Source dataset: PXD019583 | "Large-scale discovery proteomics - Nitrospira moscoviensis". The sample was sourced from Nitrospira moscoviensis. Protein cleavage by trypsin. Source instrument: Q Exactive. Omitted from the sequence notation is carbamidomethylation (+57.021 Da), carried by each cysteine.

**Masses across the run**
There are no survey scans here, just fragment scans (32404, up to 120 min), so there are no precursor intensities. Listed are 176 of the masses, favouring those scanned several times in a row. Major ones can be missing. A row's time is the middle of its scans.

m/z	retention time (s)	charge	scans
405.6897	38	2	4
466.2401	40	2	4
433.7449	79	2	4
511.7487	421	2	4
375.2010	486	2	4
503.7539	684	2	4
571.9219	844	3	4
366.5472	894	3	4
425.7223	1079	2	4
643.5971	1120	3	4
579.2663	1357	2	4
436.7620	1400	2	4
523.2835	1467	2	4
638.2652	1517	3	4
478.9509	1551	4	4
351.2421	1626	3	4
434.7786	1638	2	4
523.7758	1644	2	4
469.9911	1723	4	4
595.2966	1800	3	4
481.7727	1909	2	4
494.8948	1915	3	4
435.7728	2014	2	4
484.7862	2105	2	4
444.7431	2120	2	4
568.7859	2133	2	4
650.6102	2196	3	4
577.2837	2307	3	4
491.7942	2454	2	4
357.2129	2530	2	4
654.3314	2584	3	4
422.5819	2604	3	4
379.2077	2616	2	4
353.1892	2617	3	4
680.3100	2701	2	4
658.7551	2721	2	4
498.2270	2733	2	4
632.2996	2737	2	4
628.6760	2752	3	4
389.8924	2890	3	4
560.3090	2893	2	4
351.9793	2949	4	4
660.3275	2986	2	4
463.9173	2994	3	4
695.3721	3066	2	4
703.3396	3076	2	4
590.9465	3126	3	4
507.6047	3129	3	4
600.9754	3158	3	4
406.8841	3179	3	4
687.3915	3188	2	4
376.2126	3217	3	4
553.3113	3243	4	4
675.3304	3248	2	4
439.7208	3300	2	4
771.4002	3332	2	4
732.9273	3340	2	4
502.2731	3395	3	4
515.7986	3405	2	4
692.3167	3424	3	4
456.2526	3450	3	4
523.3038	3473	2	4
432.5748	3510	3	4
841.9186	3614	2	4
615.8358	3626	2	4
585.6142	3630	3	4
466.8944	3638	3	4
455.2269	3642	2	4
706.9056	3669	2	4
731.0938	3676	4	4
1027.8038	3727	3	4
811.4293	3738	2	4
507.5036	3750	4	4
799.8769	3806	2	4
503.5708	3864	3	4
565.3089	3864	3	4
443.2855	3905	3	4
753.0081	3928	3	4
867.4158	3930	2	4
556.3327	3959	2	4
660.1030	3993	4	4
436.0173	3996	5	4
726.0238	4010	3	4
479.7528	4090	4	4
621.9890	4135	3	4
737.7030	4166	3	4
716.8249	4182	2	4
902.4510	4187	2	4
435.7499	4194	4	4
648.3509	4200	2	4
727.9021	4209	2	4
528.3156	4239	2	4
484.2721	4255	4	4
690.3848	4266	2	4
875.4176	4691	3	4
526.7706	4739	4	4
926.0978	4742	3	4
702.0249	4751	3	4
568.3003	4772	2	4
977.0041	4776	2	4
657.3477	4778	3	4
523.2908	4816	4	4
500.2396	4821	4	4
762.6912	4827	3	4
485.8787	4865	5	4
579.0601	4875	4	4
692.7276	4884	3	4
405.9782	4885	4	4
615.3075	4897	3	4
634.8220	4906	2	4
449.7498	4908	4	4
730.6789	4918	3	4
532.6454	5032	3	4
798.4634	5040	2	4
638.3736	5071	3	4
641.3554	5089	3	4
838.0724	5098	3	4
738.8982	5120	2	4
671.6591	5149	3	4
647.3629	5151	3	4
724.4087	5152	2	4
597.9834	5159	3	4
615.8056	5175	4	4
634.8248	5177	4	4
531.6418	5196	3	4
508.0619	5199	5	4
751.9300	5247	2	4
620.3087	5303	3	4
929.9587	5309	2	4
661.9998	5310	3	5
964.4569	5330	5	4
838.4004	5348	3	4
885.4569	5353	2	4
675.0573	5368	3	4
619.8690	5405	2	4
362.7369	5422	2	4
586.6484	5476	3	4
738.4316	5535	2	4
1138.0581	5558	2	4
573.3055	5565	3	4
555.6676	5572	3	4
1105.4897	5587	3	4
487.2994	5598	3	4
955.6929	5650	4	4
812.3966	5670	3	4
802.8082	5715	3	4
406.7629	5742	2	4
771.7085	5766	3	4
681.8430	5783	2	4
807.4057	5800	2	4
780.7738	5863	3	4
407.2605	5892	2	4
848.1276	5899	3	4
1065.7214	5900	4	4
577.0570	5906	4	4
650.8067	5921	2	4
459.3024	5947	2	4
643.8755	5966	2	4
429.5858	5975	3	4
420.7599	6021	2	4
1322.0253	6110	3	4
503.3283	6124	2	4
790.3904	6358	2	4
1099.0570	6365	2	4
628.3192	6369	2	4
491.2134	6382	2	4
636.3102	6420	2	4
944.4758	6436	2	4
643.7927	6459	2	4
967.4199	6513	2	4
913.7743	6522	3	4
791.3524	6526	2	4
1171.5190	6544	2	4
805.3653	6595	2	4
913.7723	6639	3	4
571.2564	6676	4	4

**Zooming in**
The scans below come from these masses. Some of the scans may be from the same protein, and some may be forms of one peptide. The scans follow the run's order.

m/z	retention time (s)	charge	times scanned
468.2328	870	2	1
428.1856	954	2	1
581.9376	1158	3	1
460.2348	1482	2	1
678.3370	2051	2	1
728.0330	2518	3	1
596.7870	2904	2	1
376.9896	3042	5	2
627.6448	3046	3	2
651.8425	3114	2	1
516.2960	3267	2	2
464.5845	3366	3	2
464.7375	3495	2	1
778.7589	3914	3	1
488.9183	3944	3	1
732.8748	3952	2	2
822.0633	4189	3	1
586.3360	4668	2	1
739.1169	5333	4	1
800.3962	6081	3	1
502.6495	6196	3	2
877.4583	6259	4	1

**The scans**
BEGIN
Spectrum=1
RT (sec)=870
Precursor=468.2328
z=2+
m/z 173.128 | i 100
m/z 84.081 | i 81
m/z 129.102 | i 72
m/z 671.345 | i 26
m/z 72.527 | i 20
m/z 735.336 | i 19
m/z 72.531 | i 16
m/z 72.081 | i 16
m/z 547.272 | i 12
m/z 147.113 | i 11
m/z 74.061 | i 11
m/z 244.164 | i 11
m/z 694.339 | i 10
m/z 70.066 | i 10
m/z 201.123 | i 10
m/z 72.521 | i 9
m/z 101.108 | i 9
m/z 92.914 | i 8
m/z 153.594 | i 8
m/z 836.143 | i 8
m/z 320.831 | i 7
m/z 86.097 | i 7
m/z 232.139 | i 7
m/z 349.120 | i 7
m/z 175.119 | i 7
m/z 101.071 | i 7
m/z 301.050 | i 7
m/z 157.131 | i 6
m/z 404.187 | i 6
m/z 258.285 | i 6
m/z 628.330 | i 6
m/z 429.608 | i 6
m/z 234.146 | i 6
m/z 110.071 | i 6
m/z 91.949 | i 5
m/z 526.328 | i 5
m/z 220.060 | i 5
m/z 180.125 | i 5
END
Peptide: TVNEM(+15.99)IGR (confidence 0.90)
What each peak is: y1 +R (175.119), y2 +G (232.139), y6 (735.336), b2 +TV (201.123), y6-CH4SO (671.345), a1 (74.061), a2 (173.128), immonium V (72.081), immonium L/I (86.097)

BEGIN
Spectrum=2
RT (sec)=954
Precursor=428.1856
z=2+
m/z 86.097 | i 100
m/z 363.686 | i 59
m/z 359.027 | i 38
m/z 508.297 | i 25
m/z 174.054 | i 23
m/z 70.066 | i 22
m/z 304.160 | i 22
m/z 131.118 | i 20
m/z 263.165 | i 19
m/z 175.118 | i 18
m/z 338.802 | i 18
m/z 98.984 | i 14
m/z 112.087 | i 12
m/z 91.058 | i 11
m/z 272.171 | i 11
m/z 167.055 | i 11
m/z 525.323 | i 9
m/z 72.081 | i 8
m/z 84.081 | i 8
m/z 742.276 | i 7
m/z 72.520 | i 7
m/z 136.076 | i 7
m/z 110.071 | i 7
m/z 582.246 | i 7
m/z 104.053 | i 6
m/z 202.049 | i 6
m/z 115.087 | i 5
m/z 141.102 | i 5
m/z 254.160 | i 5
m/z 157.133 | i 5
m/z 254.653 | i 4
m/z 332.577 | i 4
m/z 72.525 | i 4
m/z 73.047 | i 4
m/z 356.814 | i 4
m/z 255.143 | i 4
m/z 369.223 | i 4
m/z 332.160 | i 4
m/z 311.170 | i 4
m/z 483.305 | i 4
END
Peptide: LCVPDHD (confidence 0.90)
What each peak is: y5 (582.246), y6 +C (742.276), immonium P (70.066), immonium V (72.081), immonium L/I (86.097), immonium H (110.071)

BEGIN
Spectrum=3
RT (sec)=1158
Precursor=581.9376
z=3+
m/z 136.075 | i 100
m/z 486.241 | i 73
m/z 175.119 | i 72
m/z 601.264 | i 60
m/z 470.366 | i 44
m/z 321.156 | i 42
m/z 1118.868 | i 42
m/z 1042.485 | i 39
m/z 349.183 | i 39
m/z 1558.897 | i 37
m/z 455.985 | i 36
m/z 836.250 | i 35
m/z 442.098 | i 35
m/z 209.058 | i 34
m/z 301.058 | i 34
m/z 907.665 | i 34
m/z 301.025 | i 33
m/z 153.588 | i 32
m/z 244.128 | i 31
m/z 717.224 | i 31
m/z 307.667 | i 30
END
Peptide: LNHGTVAADYTDHSSR (confidence 0.90)
What each peak is: y1 +R (175.119), y3 +SS (349.183), y4 +H (486.241), y5 +D (601.264), b10 (1042.485), immonium Y (136.075)

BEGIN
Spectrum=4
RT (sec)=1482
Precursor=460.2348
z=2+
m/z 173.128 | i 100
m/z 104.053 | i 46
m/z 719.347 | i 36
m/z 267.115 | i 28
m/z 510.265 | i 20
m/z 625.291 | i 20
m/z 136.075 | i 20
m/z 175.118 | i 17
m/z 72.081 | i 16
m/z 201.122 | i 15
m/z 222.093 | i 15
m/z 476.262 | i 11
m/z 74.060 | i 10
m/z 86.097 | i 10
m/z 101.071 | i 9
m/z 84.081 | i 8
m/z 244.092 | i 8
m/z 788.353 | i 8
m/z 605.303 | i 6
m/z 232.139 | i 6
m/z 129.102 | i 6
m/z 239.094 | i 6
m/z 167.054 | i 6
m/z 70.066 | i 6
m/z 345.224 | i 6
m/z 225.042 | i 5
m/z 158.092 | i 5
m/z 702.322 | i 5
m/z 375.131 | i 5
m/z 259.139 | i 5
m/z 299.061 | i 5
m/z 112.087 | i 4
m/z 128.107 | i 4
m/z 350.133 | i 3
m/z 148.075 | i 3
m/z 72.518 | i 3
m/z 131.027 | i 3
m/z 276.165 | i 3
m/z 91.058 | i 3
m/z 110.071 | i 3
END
Compared with scan 1, the neutral mass is about 16.00 Da lighter. The peaks in common include that scan's b2, y1 and y2. Shifted by that mass: that scan's y6 to 719.347.
Peptide: TVNEMIGR (confidence 0.99)
What each peak is: y1 +R (175.118), y2 +G (232.139), y3 +I (345.224), y4 +M (476.262), y5 +E (605.303), y6 +N (719.347), b2 +TV (201.122), y1-NH3 (158.092), y6-NH3 (702.322), a1 (74.060), a2 (173.128), int. NE (244.092), int. NEM (375.131), immonium V (72.081), immonium L/I (86.097), immonium M (104.053), immonium R-NH3 (112.087)

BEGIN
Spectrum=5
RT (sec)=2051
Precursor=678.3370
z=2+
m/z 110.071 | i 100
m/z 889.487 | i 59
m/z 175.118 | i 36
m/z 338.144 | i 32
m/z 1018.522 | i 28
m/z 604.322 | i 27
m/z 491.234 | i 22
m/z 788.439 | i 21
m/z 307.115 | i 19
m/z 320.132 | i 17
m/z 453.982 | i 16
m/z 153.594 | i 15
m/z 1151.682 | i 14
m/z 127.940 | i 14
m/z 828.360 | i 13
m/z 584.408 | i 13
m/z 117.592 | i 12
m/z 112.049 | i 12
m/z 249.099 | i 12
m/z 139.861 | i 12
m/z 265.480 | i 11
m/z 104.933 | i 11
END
Peptide: EAHETLAIAMNR (confidence 0.99)
What each peak is: y1 +R (175.118), y4 +AMN (491.234), y5 +I (604.322), y7 +LA (788.439), y8 +T (889.487), y9 +E (1018.522), b3 +EAH (338.144), b3-H2O (320.132), immonium H (110.071)

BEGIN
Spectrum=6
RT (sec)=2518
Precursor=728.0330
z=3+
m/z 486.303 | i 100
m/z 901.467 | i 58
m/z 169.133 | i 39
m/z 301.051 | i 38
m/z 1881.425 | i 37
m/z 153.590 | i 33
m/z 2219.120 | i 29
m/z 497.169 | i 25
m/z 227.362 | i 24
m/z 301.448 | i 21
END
Peptide: KCHLNTCPVGIATQDPTLR at M+1 (confidence 0.60)
What each peak is: y4 (486.303), y8 (901.467)

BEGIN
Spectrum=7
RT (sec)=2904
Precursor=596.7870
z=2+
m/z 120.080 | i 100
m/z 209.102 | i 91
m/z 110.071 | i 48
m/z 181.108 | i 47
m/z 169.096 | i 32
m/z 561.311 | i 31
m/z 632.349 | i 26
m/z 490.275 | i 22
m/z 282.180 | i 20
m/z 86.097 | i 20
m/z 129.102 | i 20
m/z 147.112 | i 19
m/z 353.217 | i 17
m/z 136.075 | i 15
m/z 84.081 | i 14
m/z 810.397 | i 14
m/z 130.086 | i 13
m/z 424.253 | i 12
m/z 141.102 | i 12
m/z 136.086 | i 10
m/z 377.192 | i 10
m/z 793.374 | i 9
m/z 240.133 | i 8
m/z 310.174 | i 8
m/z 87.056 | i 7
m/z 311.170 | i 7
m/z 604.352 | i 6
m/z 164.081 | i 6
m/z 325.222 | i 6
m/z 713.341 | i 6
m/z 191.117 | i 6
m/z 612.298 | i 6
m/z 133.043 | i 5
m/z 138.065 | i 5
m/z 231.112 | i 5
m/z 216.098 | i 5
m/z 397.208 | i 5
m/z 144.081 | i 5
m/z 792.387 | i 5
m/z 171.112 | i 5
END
Peptide: CNLGMVELEK (confidence 0.60)
What each peak is: y1 +K (147.112), y1-H2O (129.102), y1-NH3 (130.086), a1 (133.043), immonium K-NH3 (84.081), immonium L/I (86.097), immonium N (87.056)

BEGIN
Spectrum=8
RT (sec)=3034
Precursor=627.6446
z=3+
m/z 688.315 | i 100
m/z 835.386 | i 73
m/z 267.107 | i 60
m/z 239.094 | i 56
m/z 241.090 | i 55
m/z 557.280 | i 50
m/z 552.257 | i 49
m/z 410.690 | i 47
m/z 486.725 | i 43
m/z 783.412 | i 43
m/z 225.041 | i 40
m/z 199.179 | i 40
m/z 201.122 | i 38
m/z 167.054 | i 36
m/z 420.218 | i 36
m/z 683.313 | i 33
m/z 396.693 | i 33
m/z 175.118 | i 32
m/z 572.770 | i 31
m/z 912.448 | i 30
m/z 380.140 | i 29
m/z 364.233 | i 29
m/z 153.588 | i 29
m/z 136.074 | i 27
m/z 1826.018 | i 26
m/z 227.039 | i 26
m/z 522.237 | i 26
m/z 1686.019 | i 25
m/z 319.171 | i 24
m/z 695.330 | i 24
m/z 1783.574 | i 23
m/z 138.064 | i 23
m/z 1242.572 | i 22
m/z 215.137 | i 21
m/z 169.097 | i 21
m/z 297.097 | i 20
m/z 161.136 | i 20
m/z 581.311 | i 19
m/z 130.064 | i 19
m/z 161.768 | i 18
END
Peptide: LLHEMITAHFMHTGSR (confidence 0.99)
What each peak is: y1 +R (175.118), y3 +GS (319.171), y4 +T (420.218), y5 +H (557.280), y6 +M (688.315), y7 +F (835.386), y8²⁺ +H (486.725), y9²⁺ +A (522.237), y10²⁺ +T (572.770), y14³⁺ (552.257), b3 +LLH (364.233), a2 (199.179)

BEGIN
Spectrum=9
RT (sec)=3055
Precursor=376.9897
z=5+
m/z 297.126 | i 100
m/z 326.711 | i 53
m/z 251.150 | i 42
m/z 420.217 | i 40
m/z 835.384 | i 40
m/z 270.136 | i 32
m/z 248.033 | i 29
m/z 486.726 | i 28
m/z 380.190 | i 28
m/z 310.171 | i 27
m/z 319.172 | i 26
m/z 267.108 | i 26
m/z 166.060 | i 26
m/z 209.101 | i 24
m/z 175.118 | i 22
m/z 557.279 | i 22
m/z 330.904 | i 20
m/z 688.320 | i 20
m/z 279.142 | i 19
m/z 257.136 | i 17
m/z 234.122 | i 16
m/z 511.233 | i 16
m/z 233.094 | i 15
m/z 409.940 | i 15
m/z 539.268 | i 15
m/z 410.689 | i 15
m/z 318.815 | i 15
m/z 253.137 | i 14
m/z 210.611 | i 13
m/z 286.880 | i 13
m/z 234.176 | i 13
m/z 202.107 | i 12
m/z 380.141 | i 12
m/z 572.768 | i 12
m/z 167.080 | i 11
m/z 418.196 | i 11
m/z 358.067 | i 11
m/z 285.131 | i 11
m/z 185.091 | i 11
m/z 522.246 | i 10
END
Same neutral mass as scan 8, in a different charge state and at about the same time. The peaks in common include scan 8's y3, y4, y5, y6, y7, y8²⁺, y9²⁺ and y10²⁺.
Peptide: LLHEMITAHFMHTGSR (confidence 0.98)
What each peak is: y1 +R (175.118), y3 +GS (319.172), y4 +T (420.217), y4²⁺ (210.611), y5 +H (557.279), y5²⁺ (279.142), y6 +M (688.320), y7 +F (835.384), y7²⁺ (418.196), y8²⁺ +H (486.726), y9²⁺ +A (522.246), y10²⁺ +T (572.768), y5-H2O (539.268), y5-H2O²⁺ (270.136), int. LHE (380.190), int. LHEM (511.233)

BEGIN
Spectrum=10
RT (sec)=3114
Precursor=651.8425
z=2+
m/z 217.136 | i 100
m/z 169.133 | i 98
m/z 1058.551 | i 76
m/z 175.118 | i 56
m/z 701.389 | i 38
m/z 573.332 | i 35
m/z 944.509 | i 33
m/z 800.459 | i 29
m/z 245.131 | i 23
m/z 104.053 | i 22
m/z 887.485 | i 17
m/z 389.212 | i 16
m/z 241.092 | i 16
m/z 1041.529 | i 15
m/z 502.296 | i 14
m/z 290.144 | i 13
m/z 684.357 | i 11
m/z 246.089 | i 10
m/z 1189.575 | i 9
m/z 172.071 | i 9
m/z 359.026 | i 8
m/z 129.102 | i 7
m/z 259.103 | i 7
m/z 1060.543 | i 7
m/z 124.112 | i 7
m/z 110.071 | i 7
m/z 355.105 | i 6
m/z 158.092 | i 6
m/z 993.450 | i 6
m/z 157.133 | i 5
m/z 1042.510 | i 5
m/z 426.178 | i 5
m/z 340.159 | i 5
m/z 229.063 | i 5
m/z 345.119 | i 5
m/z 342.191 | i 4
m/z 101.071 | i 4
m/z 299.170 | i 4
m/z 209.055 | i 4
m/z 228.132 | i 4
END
Peptide: IMNGSVQALVDR (confidence 0.99)
What each peak is: y1 +R (175.118), y2 +D (290.144), y3 +V (389.212), y4 +L (502.296), y5 +A (573.332), y6 +Q (701.389), y7 +V (800.459), y8 +S (887.485), y9 +G (944.509), y10 +N (1058.551), b2 +IM (245.131), y1-NH3 (158.092), y6-NH3 (684.357), y6-H2O²⁺ (342.191), y10-NH3 (1041.529), a2 (217.136), int. NG (172.071), int. VQ (228.132), int. NGS-H2O (241.092), int. MN (246.089), int. NGS (259.103), int. VQA (299.170), immonium Q (101.071), immonium M (104.053)

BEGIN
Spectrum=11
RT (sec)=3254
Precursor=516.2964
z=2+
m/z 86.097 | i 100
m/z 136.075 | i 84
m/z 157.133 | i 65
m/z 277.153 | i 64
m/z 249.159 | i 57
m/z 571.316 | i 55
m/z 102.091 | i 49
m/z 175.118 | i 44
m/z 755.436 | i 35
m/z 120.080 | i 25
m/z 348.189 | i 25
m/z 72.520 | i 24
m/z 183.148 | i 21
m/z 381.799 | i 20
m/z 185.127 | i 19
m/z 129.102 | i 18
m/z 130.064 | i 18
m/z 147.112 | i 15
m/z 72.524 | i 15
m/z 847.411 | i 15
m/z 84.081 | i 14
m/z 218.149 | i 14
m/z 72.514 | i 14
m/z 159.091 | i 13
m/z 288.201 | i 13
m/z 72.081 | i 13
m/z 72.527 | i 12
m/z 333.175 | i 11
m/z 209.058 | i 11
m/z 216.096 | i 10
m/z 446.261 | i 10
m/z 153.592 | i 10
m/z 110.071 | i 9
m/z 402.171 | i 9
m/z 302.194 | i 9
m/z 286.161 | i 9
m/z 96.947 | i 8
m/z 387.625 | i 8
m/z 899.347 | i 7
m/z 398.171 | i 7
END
Peptide: YLAIPLADR (confidence 0.99)
What each peak is: y1 +R (175.118), y5 (571.316), y5²⁺ (286.161), y7 +AI (755.436), b2 +YL (277.153), b3 +A (348.189), a2 (249.159), int. LA-CO (157.133), int. LA (185.127), immonium L/I (86.097), immonium Y (136.075)

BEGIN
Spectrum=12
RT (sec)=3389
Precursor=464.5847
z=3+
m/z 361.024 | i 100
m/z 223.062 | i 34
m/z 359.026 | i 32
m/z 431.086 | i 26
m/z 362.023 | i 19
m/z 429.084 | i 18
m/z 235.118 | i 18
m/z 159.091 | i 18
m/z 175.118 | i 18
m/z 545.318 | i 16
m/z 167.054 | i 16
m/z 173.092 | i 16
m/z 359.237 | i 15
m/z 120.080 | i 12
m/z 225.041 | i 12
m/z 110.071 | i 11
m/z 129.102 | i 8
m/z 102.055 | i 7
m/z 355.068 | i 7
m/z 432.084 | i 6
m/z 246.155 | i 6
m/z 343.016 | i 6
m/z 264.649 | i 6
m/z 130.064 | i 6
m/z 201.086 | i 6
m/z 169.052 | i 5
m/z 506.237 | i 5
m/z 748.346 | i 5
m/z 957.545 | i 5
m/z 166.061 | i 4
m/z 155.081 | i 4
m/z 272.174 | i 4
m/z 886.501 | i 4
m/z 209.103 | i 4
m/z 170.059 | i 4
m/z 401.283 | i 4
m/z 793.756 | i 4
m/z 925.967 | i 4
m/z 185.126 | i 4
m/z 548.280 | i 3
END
Peptide: AEPHALEVWIAR (confidence 0.99)
What each peak is: y1 +R (175.118), y2 +A (246.155), y3 +I (359.237), y4 +W (545.318), y7 +LEV (886.501), y8 +A (957.545), b2 +AE (201.086), b5 +PHA (506.237), y4-NH3²⁺ (264.649), a2 (173.092), int. PHALE (548.280), immonium E (102.055), immonium H (110.071), immonium W (159.091)

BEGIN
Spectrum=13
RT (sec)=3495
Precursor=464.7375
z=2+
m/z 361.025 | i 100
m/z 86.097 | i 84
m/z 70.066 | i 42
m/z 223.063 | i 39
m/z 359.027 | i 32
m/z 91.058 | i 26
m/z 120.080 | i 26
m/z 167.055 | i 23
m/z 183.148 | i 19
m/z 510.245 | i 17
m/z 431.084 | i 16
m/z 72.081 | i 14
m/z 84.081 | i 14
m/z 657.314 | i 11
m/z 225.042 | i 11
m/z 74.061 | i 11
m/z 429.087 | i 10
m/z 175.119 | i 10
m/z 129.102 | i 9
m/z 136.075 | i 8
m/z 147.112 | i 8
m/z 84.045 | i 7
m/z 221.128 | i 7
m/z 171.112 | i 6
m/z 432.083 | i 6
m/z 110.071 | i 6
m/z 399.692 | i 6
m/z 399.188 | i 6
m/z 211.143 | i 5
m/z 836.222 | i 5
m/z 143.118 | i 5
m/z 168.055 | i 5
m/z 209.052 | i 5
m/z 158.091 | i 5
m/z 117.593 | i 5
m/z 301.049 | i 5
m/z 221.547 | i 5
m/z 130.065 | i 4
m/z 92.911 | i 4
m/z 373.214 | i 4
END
Peptide: LGTFGFMR (confidence 0.98)
What each peak is: y1 +R (175.119), y4 +GFM (510.245), y5 +F (657.314), b2 +LG (171.112), y1-NH3 (158.091), y7-H2O²⁺ (399.188), a2 (143.118), immonium T (74.061), immonium L/I (86.097), immonium F (120.080)

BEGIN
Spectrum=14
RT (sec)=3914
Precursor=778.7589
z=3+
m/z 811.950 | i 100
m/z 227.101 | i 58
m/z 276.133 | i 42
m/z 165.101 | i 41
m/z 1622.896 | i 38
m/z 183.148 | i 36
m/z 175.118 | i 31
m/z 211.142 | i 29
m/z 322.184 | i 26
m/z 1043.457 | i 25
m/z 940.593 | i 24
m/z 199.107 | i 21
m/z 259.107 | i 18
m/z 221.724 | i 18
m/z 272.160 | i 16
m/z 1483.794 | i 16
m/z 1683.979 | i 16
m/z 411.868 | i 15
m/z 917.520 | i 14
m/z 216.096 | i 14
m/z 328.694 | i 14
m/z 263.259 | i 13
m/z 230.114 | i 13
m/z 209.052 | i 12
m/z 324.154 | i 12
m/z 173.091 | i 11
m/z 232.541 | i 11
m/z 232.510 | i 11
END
Peptide: FQPEPIPLDEVEPAKEIVKR (confidence 0.60)
What each peak is: y1 +R (175.118), y8 (940.593), y14 (1622.896), y14²⁺ (811.950), b2 +FQ (276.133), b2-NH3 (259.107), int. PEP (324.154)

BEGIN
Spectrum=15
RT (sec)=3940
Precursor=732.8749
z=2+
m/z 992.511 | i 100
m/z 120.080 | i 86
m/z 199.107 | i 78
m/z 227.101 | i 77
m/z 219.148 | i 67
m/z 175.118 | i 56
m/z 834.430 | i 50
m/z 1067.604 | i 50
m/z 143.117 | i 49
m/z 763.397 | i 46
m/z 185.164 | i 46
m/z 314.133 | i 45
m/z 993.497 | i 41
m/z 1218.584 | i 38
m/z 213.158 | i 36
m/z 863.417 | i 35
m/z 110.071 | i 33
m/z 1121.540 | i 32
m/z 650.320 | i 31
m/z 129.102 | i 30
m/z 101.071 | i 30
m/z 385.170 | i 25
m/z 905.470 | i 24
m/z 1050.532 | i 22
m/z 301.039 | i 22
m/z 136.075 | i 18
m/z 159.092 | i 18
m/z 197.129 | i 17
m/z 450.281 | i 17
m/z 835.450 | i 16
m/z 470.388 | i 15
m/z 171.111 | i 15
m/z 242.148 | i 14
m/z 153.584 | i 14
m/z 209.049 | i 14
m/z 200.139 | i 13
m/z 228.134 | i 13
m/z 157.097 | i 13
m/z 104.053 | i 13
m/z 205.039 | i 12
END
Peptide: FVPESAAIQFAER (confidence 0.99)
What each peak is: y1 +R (175.118), y5 (650.320), y6 +I (763.397), y7 +A (834.430), y8 +A (905.470), y9 +S (992.511), y10 +E (1121.540), y11 +P (1218.584), a2 (219.148), int. PES (314.133), int. PESA (385.170), immonium Q (101.071), immonium F (120.080)

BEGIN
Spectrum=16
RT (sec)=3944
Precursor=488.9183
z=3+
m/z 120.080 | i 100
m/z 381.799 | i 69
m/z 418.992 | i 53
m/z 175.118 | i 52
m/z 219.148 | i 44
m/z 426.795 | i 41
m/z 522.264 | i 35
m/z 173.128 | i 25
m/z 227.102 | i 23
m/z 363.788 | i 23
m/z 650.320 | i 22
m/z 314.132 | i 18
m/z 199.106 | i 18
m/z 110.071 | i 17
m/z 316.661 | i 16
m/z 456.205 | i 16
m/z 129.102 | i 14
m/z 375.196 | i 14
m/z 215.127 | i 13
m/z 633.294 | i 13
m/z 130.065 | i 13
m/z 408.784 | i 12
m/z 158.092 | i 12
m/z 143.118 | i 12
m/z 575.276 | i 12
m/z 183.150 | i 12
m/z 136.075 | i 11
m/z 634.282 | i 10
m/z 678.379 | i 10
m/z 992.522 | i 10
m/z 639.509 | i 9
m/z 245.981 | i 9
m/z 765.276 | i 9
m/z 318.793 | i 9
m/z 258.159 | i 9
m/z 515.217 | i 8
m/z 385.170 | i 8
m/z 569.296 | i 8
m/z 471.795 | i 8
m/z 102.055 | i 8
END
Same neutral mass as scan 15, at another charge and at about the same time. Shared peaks include that scan's y1, y5 and y9.
Peptide: FVPESAAIQFAER (confidence 0.90)
What each peak is: y1 +R (175.118), y3 +AE (375.196), y4 +F (522.264), y5 +Q (650.320), y9 (992.522), y1-NH3 (158.092), y5-NH3 (633.294), y5-H2O²⁺ (316.661), a2 (219.148), int. PES (314.132), int. PESA (385.170), int. PESAA (456.205), immonium E (102.055), immonium F (120.080)

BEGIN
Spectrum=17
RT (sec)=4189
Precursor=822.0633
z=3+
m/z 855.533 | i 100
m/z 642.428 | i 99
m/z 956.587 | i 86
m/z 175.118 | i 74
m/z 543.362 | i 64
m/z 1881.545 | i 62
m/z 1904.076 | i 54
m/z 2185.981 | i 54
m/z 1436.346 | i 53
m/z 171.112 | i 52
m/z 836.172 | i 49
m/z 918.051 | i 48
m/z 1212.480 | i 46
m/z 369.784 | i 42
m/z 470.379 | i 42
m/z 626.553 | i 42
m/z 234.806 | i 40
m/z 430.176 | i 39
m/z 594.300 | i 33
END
Peptide: AVVEGTGDHGCEYMTGGVVVVLGR at M+2 (confidence 0.90)
What each peak is: y1 +R (175.118), y5 (543.362), y6 +V (642.428), y9 +GGV (855.533), y10 +T (956.587), b2 +AV (171.112), b12 (1212.480)

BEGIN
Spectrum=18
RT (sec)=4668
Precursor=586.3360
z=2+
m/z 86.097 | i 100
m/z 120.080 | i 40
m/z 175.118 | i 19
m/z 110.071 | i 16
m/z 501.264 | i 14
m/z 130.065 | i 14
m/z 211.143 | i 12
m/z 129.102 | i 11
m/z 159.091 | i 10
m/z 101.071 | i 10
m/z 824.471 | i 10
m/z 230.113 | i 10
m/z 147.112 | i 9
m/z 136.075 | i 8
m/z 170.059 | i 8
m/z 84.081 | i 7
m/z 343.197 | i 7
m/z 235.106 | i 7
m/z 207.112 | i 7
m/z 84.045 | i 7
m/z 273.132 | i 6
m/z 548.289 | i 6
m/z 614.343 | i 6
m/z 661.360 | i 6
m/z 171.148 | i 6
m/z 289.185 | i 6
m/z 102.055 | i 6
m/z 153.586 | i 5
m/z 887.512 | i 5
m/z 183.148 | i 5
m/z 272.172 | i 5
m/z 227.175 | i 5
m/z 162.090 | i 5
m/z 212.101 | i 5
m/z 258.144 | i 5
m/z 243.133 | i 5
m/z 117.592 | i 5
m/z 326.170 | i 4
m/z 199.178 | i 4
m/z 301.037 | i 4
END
Peptide: FSIPLLPDAAK (confidence 0.99)
What each peak is: y1 +K (147.112), y3 +AA (289.185), y5 +PD (501.264), y6 +L (614.343), y8 +PL (824.471), b2 +FS (235.106), y1-H2O (129.102), a2 (207.112), int. IP-CO (183.148), int. LL-CO (199.178), int. IP (211.143), int. LL (227.175), int. LPD (326.170), immonium K-NH3 (84.081), immonium L/I (86.097), immonium F (120.080)

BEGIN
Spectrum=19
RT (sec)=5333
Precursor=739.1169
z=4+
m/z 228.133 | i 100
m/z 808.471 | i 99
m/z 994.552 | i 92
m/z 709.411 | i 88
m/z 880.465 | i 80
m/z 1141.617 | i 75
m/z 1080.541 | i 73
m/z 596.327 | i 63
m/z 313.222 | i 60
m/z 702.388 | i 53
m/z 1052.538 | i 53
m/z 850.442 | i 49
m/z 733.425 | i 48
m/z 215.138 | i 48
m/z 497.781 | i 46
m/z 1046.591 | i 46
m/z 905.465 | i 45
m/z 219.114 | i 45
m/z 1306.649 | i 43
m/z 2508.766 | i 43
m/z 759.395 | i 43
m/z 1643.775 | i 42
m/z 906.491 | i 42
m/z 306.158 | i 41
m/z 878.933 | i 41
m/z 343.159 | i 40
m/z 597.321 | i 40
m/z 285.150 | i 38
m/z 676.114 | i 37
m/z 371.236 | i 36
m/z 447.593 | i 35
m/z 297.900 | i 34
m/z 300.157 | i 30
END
Peptide: APDLREPATQTMSDGELFWVIHNGIR (confidence 0.60)
What each peak is: y5 (596.327), y6 +I (709.411), y7 +V (808.471), y8 +W (994.552), y8²⁺ (497.781), y9 +F (1141.617), b8 (850.442), y15-NH3²⁺ (878.933), int. GEL (300.157)

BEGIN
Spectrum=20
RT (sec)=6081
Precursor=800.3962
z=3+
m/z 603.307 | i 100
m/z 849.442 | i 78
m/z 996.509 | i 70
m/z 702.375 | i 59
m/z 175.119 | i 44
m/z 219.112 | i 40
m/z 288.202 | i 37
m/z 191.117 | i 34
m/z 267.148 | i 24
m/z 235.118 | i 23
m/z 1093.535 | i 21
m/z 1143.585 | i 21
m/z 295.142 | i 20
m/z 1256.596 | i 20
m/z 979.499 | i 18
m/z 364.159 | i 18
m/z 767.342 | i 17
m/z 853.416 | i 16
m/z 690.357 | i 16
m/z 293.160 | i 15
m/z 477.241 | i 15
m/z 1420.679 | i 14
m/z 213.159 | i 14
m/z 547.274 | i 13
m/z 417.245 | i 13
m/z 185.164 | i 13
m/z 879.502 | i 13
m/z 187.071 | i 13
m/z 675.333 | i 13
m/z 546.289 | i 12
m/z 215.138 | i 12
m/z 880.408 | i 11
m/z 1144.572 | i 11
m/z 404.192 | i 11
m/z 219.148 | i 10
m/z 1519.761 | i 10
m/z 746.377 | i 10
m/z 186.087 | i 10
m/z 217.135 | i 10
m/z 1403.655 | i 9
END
Peptide: FAGQPEHIVNYFFFVGEELR (confidence 0.99)
What each peak is: y1 +R (175.119), y2 +L (288.202), y3 +E (417.245), y4 +E (546.289), y5 +G (603.307), y6 +V (702.375), y7 +F (849.442), y8 +F (996.509), y9 +F (1143.585), y11 +NY (1420.679), y12 +V (1519.761), b2 +FA (219.112), b4 +GQ (404.192), b7 +PEH (767.342), b9 +IV (979.499), b10 +N (1093.535), b10²⁺ (547.274), b11 +Y (1256.596), b12 +F (1403.655), a2 (191.117), int. IV-CO (185.164), int. GQ (186.087), int. GE (187.071), int. IV (213.159), int. FF-CO (267.148), int. FF (295.142), int. PEH (364.159), int. PEHI (477.241), int. PEHIVN (690.357)

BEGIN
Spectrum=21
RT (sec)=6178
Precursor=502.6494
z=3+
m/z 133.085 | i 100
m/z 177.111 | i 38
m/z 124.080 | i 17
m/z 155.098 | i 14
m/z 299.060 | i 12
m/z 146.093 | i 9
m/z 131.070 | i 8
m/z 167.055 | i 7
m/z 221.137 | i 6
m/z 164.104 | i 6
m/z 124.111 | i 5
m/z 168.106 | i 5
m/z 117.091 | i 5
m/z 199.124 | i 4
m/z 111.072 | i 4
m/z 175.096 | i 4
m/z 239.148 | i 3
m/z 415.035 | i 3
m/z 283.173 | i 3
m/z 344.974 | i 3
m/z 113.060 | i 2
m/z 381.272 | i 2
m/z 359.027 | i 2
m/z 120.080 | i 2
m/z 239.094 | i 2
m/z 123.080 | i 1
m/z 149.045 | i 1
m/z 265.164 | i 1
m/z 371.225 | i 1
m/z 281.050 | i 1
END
Peptide: none found

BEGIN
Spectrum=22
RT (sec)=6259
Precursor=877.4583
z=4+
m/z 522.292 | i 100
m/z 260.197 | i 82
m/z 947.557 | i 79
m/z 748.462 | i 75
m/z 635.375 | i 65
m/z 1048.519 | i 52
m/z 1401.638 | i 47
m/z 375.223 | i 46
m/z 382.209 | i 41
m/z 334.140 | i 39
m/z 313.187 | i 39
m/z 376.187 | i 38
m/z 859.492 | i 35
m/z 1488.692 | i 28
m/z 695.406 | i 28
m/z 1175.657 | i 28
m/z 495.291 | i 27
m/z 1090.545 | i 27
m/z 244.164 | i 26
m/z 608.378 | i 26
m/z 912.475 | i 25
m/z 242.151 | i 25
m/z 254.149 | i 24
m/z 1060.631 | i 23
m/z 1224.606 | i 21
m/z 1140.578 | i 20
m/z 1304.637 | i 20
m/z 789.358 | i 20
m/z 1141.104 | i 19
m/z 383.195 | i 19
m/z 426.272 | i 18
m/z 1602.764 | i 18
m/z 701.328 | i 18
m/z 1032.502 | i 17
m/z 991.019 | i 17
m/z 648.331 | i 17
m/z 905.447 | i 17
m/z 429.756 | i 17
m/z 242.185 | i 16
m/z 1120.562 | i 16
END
Peptide: YSTPGVQLISPPPHHDIYSIEDLAQLIFDLK (confidence 0.90)
What each peak is: y2 +LK (260.197), y3 +D (375.223), y4 +F (522.292), y5 +I (635.375), y6 +L (748.462), y8 +AQ (947.557), y9 +L (1060.631), y10 +D (1175.657), y2-H2O (242.185), y7-NH3 (859.492), y7-H2O²⁺ (429.756), b3-H2O (334.140), int. QL (242.151), int. PGV (254.149), int. LAQ (313.187), int. IFD (376.187), int. PGVQ (382.209), int. LAQL (426.272), int. PGVQL (495.291), int. PGVQLI (608.378)

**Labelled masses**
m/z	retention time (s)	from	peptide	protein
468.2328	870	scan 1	TVNEM(+15.99)IGR	gltB
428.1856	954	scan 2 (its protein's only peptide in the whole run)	LCVPDHD	LA2681-like HEPN domain-containing protein (A0A0K2GBN3) (rests on one peptide)
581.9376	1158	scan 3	LNHGTVAADYTDHSSR	nuoM
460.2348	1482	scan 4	TVNEMIGR	gltB
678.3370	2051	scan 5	EAHETLAIAMNR	gltB
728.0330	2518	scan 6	KCHLNTCPVGIATQDPTLR at M+1 (uncertain)	gltB, if the peptide is right
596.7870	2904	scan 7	CNLGMVELEK (uncertain)	gltB, if the peptide is right
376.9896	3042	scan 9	LLHEMITAHFMHTGSR	gltB
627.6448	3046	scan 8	LLHEMITAHFMHTGSR	gltB
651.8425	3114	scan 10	IMNGSVQALVDR	nuoM
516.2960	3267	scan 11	YLAIPLADR	Putative Cytochrome c (A0A0K2G829)
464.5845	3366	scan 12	AEPHALEVWIAR	Putative Cytochrome c (A0A0K2G829)
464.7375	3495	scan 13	LGTFGFMR	nuoM
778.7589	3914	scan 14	FQPEPIPLDEVEPAKEIVKR (uncertain)	gltB, if the peptide is right
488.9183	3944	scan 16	FVPESAAIQFAER	nuoM
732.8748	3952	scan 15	FVPESAAIQFAER	nuoM
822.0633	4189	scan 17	AVVEGTGDHGCEYMTGGVVVVLGR at M+2	gltB
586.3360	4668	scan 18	FSIPLLPDAAK	nuoM
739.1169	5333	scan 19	APDLREPATQTMSDGELFWVIHNGIR (uncertain)	Putative Cytochrome c (A0A0K2G829), if the peptide is right
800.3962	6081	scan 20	FAGQPEHIVNYFFFVGEELR	gltB
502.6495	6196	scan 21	unknown	-
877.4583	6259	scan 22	YSTPGVQLISPPPHHDIYSIEDLAQLIFDLK	gltB

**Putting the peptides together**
- Scans 1, 4, 5, 8, 9, 17, 20 and 22: 6 peptides of Glutamate synthase [NADPH] large chain (gltB, A0A0K2GHL8). These scans cover residues 893-904, 985-1015, 1155-1174, 1184-1191, 1384-1407 and 1452-1467 of its 1506 residues. Scans 6, 7 and 14 may belong here too.
- Scans 3, 10, 13, 15, 16 and 18: 5 peptides of NADH-quinone oxidoreductase, membrane subunit M (nuoM, A0A0K2G6M5). These scans cover residues 57-69, 267-285 and 490-517 of its 534 residues.
- Scans 11 and 12: 2 peptides of Putative Cytochrome c (NITMOv2_0573, A0A0K2G829). These scans cover residues 36-47 and 51-59 of its 206 residues. Scan 19 may belong here too.